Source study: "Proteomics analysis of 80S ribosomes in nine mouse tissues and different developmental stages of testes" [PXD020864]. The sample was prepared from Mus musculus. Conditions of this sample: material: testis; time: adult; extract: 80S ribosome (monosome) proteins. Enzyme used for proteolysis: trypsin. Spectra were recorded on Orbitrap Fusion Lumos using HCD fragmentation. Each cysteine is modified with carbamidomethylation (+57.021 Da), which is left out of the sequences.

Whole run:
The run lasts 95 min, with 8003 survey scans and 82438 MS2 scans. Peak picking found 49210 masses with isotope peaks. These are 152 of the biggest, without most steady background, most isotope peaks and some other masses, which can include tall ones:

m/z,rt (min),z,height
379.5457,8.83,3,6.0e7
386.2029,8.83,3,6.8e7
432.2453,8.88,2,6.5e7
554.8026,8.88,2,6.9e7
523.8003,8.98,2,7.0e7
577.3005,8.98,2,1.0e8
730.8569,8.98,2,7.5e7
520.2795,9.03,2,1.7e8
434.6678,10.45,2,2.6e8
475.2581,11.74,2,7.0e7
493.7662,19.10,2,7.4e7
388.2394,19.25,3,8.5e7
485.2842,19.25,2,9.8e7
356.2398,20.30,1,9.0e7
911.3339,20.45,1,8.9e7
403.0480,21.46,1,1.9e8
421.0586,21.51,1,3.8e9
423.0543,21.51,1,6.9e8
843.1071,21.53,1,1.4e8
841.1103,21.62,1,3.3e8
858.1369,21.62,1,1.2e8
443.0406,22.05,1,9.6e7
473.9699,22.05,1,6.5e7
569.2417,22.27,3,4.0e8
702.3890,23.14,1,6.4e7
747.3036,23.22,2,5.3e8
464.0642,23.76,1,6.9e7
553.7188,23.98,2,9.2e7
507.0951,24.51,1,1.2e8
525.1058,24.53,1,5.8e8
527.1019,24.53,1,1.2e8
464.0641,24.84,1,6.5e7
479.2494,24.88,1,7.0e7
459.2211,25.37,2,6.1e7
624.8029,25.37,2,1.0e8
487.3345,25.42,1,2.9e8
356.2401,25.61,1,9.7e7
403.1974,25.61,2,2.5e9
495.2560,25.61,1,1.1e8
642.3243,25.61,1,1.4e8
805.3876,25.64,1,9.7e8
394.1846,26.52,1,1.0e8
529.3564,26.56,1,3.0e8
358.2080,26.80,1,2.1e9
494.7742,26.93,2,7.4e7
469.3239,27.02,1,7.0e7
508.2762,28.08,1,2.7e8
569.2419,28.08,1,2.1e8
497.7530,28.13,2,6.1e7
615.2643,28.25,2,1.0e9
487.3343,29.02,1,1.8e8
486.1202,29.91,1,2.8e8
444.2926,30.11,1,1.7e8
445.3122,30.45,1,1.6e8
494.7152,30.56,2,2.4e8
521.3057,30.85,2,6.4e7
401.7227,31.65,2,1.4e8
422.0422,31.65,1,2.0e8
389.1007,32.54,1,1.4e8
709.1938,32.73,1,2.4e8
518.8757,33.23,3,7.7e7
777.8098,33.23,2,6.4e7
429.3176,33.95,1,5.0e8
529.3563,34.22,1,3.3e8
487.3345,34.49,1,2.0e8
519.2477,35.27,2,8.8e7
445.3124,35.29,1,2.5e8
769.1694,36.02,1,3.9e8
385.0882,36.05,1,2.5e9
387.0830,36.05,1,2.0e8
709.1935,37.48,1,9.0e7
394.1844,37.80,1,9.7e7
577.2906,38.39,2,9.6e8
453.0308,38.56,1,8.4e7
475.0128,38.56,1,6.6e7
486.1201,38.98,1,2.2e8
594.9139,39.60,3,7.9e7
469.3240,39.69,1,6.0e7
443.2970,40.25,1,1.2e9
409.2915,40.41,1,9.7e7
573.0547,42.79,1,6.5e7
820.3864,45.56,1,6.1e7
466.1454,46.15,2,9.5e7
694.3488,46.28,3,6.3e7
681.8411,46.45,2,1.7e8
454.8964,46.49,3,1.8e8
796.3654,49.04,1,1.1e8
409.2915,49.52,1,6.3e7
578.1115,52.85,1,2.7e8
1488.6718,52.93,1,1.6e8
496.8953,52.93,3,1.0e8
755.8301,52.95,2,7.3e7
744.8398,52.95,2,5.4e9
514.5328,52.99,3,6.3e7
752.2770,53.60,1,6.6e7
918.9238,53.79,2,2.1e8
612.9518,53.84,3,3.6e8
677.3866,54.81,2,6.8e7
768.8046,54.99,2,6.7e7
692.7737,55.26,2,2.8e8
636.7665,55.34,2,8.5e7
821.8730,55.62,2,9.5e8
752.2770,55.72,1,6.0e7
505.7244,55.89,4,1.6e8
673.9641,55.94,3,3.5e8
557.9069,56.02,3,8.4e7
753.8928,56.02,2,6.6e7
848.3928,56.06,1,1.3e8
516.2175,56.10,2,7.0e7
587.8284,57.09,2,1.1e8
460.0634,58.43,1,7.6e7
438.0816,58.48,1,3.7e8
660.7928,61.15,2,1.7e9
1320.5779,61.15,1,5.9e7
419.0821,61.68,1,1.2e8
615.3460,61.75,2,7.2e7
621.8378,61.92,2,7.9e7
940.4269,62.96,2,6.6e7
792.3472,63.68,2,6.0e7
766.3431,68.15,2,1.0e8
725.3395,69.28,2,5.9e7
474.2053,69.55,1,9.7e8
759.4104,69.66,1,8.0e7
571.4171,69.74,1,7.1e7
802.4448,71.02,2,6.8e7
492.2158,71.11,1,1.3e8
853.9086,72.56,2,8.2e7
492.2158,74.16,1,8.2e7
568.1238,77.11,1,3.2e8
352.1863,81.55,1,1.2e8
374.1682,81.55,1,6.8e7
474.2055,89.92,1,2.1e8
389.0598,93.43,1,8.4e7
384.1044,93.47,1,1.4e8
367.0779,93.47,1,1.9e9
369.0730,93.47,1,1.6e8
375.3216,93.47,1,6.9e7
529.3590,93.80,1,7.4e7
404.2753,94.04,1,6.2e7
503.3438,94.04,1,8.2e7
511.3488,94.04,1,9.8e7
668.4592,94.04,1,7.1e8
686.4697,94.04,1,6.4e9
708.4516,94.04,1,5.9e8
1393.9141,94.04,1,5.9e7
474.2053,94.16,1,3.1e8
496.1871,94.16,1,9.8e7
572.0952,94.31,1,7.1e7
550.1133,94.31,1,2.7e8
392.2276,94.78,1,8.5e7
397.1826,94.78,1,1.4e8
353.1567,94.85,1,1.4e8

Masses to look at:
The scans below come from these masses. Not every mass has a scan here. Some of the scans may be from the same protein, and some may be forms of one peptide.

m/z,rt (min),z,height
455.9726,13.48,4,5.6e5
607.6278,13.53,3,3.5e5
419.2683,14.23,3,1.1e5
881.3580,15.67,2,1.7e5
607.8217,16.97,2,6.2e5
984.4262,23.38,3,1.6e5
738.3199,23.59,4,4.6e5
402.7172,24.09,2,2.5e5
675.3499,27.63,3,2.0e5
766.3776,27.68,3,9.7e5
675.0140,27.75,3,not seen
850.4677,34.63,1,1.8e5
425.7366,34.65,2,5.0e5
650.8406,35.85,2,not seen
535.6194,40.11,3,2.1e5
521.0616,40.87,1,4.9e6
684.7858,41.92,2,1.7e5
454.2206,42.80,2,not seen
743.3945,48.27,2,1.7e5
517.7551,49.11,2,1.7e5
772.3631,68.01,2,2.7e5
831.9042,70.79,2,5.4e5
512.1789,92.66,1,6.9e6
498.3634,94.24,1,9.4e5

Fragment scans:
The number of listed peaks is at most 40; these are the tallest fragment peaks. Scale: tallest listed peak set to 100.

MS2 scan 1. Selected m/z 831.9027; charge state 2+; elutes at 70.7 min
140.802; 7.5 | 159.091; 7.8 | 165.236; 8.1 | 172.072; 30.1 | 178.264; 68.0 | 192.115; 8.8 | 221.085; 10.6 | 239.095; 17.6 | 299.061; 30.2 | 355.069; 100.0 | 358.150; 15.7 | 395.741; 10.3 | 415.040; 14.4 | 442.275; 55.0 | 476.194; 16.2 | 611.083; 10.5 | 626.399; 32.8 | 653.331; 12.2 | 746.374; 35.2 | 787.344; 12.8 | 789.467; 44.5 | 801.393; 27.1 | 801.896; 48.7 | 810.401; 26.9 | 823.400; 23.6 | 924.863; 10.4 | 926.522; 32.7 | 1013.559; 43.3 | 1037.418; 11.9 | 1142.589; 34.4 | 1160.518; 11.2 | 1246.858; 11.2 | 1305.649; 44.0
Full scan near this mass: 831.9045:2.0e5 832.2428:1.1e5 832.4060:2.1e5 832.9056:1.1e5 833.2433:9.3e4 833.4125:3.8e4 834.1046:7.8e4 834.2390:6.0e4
Ion assignments:
y4 442.275
y6 626.399
y7 789.467
y8 926.522
y9 1013.559
y10 1142.589
y11 1305.649
y11++ 653.331
y12++ 746.374
b1 172.072
b2 358.150
b7 1037.418
precursor-NH3++ 823.400
immonium W 159.091
Proposed sequence: (carb)-QWYESHYALPLGR
ID confidence: high, 85%

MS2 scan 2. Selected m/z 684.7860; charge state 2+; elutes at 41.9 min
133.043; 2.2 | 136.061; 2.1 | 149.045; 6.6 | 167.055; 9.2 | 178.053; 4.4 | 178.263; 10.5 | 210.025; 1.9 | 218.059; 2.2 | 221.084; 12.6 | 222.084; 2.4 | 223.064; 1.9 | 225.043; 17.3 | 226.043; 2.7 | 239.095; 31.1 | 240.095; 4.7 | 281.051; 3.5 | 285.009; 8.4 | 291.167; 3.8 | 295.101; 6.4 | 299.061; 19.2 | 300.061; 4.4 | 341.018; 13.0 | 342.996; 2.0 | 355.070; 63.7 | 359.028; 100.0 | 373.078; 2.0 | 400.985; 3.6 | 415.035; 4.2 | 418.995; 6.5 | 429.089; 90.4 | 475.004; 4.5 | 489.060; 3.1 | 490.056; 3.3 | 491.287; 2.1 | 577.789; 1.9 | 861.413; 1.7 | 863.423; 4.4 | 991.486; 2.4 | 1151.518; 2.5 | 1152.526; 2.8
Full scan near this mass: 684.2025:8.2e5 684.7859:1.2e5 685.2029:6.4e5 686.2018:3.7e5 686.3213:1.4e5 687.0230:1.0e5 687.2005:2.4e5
Ion assignments:
y3 291.167
y5 491.287
y8 863.423
y9 991.486
y10 1151.518
b2 218.059
immonium C(cam) 133.043
y10 13C 1152.526
Proposed sequence: GCCQDAWSLSGK
ID confidence: high, 90%

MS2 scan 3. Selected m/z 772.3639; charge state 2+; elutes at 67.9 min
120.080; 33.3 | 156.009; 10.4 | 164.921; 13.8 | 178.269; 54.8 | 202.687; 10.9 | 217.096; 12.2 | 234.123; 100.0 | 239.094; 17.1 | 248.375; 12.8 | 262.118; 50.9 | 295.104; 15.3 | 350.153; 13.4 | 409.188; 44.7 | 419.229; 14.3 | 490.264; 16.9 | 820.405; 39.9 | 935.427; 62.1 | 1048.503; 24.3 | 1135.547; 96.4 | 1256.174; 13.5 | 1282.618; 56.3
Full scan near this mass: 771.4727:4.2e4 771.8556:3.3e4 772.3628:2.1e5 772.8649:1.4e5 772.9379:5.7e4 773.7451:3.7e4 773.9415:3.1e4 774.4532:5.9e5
Ion assignments:
y4 419.229
y5 490.264
y8 820.405
y9 935.427
y10 1048.503
y11 1135.547
y12 1282.618
b2 262.118
b3 409.188
a2 234.123
immonium F 120.080
Proposed sequence: NFFSLDGCLANSAK
ID confidence: very high, 99%

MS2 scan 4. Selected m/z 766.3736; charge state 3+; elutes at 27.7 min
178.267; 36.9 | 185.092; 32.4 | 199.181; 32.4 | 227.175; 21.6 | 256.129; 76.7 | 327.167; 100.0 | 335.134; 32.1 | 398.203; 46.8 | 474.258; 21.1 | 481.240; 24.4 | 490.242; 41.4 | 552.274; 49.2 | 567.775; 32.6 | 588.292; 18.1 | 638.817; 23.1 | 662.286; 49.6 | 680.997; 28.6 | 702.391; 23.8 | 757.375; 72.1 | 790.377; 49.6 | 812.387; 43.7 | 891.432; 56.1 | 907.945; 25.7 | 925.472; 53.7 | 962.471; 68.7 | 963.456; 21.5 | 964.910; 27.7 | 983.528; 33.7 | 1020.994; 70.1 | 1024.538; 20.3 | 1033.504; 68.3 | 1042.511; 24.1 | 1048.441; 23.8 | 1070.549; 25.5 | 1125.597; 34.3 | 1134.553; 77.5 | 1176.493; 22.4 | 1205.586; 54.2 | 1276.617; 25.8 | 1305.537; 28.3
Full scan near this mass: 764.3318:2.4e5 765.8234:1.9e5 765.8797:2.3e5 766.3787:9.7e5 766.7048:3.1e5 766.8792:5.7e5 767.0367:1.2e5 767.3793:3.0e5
Ion assignments:
y10 983.528
y11 1070.549
y19++ 907.945
y21++ 1020.994
y21+++ 680.997
y20-H2O++ 963.456
Proposed sequence: AGQPEAGDGTTEISPTGAAGPEKR
ID confidence: low, 60%

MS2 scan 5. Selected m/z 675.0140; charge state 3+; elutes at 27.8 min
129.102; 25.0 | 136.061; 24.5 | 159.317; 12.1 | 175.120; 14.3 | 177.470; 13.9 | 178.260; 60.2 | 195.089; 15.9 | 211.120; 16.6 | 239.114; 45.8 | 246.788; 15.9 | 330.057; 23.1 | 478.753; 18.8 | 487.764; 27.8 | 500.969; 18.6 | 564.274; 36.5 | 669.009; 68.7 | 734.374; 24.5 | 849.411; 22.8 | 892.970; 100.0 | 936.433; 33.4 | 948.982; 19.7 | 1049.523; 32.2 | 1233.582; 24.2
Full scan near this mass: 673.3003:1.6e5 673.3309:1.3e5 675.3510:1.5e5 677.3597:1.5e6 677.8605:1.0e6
Ion assignments:
y1 175.120
y5 564.274
y7 734.374
y8 849.411
y9 936.433
y10 1049.523
y17++ 892.970
b2 239.114
b9++ 487.764
b9-H2O++ 478.753
a2 211.120
precursor-H2O+++ 669.009
Proposed sequence: HTPRPAQSVLSDGISQSSR
ID confidence: high, 90%

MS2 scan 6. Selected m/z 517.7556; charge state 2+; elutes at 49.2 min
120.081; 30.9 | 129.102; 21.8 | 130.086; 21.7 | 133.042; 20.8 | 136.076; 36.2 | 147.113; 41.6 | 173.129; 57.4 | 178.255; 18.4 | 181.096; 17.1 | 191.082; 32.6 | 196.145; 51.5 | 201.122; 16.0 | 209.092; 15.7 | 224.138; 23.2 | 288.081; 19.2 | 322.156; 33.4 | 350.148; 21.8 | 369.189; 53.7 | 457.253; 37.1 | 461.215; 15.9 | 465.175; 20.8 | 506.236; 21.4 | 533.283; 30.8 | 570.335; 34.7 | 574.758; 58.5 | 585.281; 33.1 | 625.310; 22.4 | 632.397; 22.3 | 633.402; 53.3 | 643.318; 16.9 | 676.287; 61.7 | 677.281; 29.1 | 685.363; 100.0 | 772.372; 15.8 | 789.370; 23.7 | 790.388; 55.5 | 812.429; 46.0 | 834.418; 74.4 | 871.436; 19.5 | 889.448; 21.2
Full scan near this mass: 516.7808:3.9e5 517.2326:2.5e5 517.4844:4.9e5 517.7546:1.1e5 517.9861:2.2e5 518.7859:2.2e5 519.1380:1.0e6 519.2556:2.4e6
Ion assignments:
y4 457.253
y5 570.335
y6 685.363
y7 871.436
b2 350.148
b3 465.175
a2 322.156
immonium Y 136.076
Proposed sequence: YWDIGPQR
ID confidence: very high, 98%

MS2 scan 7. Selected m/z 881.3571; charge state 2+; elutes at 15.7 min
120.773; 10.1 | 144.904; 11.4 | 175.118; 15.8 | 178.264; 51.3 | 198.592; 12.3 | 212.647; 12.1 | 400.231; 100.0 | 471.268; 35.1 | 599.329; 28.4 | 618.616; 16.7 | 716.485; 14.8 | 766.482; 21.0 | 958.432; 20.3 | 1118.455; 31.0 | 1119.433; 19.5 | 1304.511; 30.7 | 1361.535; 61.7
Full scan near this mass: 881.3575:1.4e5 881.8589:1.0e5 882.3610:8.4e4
Ion assignments:
y1 175.118
y4 400.231
y5 471.268
y7 599.329
y10 958.432
y11 1118.455
y13 1304.511
y14 1361.535
Proposed sequence: GGAGSAGGECDEDGAAPAGR
ID confidence: high, 90%

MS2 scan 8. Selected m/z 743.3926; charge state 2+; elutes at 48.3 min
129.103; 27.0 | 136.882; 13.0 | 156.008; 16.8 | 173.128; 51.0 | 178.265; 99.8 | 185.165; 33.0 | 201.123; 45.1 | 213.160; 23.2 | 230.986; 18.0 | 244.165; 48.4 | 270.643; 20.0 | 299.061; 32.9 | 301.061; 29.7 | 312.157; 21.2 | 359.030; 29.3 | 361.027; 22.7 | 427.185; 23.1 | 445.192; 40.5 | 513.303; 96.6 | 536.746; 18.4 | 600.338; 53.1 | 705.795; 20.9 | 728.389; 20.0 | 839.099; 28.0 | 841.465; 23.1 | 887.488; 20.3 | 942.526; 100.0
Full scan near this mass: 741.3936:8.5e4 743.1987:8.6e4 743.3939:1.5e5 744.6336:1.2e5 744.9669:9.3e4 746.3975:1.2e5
Ion assignments:
y5 513.303
y6 600.338
y7 728.389
y8 841.465
y9 942.526
b2 201.123
b4 445.192
y1-H2O 129.103
b3-H2O 312.157
b4-H2O 427.185
a2 173.128
Proposed sequence: SLEDVTLQSPPTAK
ID confidence: very high, 99%

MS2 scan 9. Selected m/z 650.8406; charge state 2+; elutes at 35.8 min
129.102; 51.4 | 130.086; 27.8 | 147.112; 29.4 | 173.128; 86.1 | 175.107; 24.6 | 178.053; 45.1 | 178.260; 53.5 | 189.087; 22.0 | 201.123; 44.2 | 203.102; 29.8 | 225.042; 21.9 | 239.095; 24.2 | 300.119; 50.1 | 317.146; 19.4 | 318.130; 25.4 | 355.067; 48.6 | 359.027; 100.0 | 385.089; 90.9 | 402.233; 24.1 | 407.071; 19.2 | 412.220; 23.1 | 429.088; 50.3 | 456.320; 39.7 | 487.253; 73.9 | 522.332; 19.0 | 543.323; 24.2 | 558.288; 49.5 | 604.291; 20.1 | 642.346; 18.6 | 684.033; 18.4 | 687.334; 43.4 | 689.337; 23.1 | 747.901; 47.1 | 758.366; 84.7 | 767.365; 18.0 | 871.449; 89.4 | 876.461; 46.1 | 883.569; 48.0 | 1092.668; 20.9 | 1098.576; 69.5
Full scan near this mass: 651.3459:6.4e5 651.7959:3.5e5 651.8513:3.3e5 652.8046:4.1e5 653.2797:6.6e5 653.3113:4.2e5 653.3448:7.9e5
Ion assignments:
y1 147.112
y4 487.253
y5 558.288
y6 687.334
y7 758.366
y8 871.449
y11 1098.576
b2 203.102
b4 317.146
y1-H2O 129.102
y1-NH3 130.086
b5-H2O 412.220
a2 175.107
Proposed sequence: TTGGLLAEAPNEK
ID confidence: very high, 99%

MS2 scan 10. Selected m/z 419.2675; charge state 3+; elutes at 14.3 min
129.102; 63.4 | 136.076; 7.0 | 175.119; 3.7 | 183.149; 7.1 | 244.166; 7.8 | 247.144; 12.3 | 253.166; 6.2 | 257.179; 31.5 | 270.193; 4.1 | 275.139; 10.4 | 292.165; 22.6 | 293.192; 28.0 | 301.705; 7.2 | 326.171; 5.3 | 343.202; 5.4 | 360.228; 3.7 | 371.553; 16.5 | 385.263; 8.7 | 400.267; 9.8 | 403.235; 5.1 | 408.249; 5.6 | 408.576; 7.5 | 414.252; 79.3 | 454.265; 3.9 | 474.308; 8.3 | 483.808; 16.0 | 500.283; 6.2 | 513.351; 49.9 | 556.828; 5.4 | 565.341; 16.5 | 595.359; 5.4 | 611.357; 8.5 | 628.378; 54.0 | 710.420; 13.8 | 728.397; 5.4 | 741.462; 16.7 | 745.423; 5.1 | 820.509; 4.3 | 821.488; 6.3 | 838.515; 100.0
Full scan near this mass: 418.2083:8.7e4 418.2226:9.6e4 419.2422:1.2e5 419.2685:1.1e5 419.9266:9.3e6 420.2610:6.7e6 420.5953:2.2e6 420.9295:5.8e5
Ion assignments:
y1 175.119
y3 385.263
y4 513.351
y4++ 257.179
y2-H2O 270.193
b5-H2O 595.359
Proposed sequence: KSQRLQKPLR with an M+2 precursor
ID confidence: very low, 35%

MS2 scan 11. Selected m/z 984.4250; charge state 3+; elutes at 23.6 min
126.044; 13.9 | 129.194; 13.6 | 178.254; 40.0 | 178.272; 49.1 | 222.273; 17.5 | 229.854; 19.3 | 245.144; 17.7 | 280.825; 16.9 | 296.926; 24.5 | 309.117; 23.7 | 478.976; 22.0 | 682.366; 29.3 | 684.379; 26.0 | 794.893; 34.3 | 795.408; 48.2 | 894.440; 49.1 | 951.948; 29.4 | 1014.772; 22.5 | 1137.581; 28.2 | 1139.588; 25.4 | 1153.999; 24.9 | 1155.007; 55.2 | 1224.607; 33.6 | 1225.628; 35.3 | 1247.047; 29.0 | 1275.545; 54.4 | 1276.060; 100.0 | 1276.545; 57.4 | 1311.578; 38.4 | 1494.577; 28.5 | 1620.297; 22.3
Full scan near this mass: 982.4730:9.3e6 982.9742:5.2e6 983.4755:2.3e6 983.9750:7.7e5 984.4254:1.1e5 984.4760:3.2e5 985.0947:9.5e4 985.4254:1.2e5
Ion assignments:
y15++ 794.893
y18++ 894.440
y19++ 951.948
y22++ 1153.999
y24++ 1247.047
y25++ 1275.545
Proposed sequence: GGAGSAGGECDEDGAAPAGRVEEPEHGASPR with an M+1 precursor
ID confidence: low, 60%

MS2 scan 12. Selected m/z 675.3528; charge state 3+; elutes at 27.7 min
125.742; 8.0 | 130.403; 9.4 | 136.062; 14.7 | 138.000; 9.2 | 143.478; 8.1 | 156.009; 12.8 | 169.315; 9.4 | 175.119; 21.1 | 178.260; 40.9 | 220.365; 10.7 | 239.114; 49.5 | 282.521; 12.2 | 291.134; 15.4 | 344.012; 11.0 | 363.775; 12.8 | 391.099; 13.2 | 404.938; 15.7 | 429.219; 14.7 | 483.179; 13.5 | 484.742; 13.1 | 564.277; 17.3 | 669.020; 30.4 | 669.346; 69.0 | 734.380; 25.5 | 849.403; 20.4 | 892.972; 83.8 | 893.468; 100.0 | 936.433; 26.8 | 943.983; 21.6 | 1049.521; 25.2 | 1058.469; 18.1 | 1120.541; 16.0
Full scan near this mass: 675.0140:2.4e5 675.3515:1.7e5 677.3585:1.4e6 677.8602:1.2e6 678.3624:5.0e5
Ion assignments:
y1 175.119
y5 564.277
y7 734.380
y8 849.403
y9 936.433
y10 1049.521
y17++ 892.972
b2 239.114
b8-H2O++ 429.219
precursor-H2O+++ 669.020
precursor-NH3+++ 669.346
y17++ 13C 893.468
Proposed sequence: HTPRPAQSVLSDGISQSSR with an M+1 precursor
ID confidence: high, 90%

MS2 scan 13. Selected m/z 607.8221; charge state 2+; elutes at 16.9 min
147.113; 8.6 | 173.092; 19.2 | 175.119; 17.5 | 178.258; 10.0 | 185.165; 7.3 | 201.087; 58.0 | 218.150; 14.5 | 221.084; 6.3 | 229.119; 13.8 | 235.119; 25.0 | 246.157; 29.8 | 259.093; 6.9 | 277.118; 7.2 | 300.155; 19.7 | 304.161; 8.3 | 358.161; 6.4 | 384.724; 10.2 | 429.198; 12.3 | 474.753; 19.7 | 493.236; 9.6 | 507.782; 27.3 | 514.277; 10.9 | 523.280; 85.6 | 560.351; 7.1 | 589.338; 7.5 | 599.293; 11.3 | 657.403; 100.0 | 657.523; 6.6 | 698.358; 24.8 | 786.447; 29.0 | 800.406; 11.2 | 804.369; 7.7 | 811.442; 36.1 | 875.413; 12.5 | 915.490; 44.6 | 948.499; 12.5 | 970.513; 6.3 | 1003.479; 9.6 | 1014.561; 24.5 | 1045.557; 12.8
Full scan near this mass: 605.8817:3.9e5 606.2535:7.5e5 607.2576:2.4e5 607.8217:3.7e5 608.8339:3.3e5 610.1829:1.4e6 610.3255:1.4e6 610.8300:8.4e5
Ion assignments:
y1 175.119
y5 560.351
y6 657.403
y7 786.447
y8 915.490
y9 1014.561
y9++ 507.782
b2 201.087
b3 300.155
b4 429.198
y7-H2O++ 384.724
a2 173.092
EV internal 229.119
EE internal 259.093
EVE internal 358.161
Proposed sequence: AEVEEPGSLKR
ID confidence: very high, 99%

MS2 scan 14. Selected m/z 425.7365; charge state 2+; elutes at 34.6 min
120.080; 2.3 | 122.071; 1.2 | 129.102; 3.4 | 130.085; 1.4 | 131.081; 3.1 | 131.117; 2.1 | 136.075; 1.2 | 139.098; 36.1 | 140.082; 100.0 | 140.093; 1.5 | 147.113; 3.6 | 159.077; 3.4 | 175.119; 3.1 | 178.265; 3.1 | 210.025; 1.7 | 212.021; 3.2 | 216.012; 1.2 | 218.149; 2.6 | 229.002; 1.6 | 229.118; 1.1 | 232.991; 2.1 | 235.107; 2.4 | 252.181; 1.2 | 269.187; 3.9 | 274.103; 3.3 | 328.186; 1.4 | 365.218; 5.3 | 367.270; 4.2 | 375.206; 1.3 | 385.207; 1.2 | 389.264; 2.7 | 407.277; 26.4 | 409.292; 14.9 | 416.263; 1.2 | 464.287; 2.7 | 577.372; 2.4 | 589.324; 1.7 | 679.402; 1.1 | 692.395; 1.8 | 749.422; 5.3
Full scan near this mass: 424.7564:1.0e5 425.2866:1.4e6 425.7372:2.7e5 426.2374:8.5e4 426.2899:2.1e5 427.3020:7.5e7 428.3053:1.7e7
Ion assignments:
y1 147.113
y2 218.149
y3 365.218
y4 464.287
y5 577.372
y6 692.395
y7 749.422
y7++ 375.206
b2 159.077
b3 274.103
y1-H2O 129.102
y1-NH3 130.085
a2 131.081
immonium F 120.080
Proposed sequence: TGDLVFAK
ID confidence: high, 90%

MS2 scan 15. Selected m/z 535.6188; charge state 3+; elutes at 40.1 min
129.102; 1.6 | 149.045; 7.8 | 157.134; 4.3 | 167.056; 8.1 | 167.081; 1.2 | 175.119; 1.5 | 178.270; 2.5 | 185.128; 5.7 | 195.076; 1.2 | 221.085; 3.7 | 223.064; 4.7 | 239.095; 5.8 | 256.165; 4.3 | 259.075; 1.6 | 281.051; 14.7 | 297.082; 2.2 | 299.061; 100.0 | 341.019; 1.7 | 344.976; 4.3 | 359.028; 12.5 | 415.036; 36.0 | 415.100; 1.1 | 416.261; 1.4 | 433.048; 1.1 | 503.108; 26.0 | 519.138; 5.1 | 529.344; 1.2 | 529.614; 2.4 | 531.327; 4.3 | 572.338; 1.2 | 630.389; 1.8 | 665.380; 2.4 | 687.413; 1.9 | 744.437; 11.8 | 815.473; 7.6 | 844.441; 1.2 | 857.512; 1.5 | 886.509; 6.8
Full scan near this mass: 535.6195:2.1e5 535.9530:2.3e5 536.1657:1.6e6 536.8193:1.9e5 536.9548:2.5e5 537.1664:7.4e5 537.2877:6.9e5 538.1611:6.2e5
Ion assignments:
y1 175.119
y3 416.261
y4 529.344
y5 630.389
y6 744.437
y7 857.512
y10++ 572.338
y12++ 665.380
b2-NH3 259.075
precursor-H2O+++ 529.614
Proposed sequence: QM(ox)ADTGKLNTLLQR
ID confidence: high, 90%

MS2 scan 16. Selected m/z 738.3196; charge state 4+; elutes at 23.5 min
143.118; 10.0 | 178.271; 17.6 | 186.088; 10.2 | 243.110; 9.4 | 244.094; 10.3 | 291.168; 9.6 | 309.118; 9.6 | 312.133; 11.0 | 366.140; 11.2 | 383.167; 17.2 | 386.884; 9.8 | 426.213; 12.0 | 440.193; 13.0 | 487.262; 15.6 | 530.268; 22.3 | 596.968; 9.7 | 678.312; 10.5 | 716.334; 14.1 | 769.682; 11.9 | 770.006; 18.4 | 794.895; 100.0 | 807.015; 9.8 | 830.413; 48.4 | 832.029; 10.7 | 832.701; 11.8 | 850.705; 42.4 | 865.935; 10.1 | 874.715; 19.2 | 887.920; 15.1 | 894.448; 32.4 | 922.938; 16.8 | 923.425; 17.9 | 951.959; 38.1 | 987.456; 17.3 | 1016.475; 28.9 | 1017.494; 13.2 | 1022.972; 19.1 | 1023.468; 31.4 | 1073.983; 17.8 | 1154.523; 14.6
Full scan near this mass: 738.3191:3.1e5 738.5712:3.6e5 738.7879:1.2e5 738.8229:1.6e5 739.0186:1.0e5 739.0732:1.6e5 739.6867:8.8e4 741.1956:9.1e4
Ion assignments:
y5 487.262
y15++ 794.895
y15+++ 530.268
y16++ 830.413
y17++ 865.935
y18++ 894.448
y19++ 951.959
y20++ 1016.475
y21++ 1073.983
y21+++ 716.334
y22+++ 769.682
y25+++ 850.705
b3 186.088
b4 243.110
b5-H2O 312.133
b6-H2O 383.167
b7-H2O 440.193
GGE internal 244.094
Proposed sequence: GGAGSAGGECDEDGAAPAGRVEEPEHGASPR
ID confidence: high, 90%

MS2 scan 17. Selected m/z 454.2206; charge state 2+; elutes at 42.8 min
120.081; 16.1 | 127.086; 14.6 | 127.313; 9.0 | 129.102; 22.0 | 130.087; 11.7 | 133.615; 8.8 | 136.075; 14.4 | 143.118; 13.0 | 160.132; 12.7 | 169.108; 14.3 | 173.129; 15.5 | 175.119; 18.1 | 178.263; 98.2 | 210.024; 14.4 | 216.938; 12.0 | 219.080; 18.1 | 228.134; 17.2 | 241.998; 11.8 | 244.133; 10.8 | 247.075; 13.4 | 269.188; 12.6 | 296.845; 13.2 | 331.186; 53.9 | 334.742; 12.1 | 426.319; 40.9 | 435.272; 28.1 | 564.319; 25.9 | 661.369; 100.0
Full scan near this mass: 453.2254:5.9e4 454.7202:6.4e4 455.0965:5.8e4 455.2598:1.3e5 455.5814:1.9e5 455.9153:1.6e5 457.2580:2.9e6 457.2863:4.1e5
Ion assignments:
y1 175.119
y3 435.272
y4 564.319
y5 661.369
y5++ 331.186
b2 247.075
a2 219.080
immonium F 120.081
Proposed sequence: MDPEFIR
ID confidence: high, 90%

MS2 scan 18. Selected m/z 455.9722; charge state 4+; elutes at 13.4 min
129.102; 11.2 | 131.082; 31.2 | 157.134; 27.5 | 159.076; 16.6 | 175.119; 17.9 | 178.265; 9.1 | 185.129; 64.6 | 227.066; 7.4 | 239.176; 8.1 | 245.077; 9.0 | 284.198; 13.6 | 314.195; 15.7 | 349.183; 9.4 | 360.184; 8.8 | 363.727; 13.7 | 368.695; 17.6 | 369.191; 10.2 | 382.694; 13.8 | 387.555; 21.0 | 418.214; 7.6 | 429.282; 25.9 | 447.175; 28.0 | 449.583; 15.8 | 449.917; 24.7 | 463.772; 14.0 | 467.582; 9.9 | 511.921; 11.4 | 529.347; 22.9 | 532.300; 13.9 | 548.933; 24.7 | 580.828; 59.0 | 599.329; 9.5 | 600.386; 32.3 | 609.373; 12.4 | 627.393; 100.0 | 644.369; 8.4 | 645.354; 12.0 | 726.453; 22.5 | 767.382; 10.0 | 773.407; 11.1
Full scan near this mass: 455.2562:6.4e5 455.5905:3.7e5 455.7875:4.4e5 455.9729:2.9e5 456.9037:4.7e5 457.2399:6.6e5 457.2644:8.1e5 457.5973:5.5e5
Ion assignments:
y1 175.119
y7++ 463.772
y8++ 532.300
y9++ 580.828
y9+++ 387.555
y10++ 645.354
y12++ 767.382
y12+++ 511.921
b2 159.076
a2 131.082
Proposed sequence: SAEDEEPHCPLKRPR
ID confidence: very high, 99%

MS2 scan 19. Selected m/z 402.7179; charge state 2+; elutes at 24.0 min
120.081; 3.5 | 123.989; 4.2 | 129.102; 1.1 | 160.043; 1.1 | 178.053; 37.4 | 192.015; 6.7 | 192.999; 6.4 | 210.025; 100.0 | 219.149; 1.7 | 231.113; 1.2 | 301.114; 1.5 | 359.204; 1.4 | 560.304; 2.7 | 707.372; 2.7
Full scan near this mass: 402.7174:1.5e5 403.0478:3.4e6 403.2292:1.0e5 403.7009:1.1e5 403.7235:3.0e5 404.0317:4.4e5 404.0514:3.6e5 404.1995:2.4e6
Ion assignments:
b3 301.114
y1-H2O 129.102
Proposed sequence: GQDLIMK
ID confidence: low, 60%

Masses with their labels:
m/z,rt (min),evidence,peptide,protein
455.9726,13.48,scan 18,SAEDEEPHCPLKRPR,Hdgfl1
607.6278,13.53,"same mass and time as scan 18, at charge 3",SAEDEEPHCPLKRPR,Hdgfl1
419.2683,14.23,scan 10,KSQRLQKPLR with an M+2 precursor (only a guess),"Nop53, if the peptide is right"
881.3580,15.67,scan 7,GGAGSAGGECDEDGAAPAGR,Fam241a
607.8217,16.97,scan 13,AEVEEPGSLKR,Hdgfl1
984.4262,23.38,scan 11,GGAGSAGGECDEDGAAPAGRVEEPEHGASPR with an M+1 precursor (uncertain),"Fam241a, if the peptide is right"
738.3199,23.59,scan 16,GGAGSAGGECDEDGAAPAGRVEEPEHGASPR,Fam241a
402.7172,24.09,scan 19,GQDLIMK (uncertain),"Dnaja4, if the peptide is right"
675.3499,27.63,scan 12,HTPRPAQSVLSDGISQSSR with an M+1 precursor,Dnah8
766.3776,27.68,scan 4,AGQPEAGDGTTEISPTGAAGPEKR (uncertain),"Nop53, if the peptide is right"
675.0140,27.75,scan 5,HTPRPAQSVLSDGISQSSR,Dnah8
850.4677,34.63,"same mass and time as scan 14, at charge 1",TGDLVFAK,Hdgfl1
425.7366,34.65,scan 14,TGDLVFAK,Hdgfl1
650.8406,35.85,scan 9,TTGGLLAEAPNEK,Nop53
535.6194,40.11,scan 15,QM(ox)ADTGKLNTLLQR,Hnrnpu
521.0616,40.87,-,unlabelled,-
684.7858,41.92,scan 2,GCCQDAWSLSGK,Rangrf
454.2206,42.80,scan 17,MDPEFIR,Dnaaf2
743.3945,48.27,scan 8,SLEDVTLQSPPTAK,Ccdc39
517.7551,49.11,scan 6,YWDIGPQR,Glb1l3
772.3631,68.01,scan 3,NFFSLDGCLANSAK,Lypd11
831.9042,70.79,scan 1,(carb)-QWYESHYALPLGR,Rps8
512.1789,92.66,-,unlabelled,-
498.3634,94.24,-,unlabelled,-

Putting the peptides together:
- Scans 7 and 16: 2 peptides of Uncharacterized protein FAM241A (Fam241a, Q9CZL2). These scans cover residues 10-40 of its 131 residues. Scan 11 may belong here too.
- Scans 13, 14 and 18: 3 peptides of HDGF like 1 (Hdgfl1, Q2VPR5). These scans cover residues 11-18 and 202-227 of its 283 residues.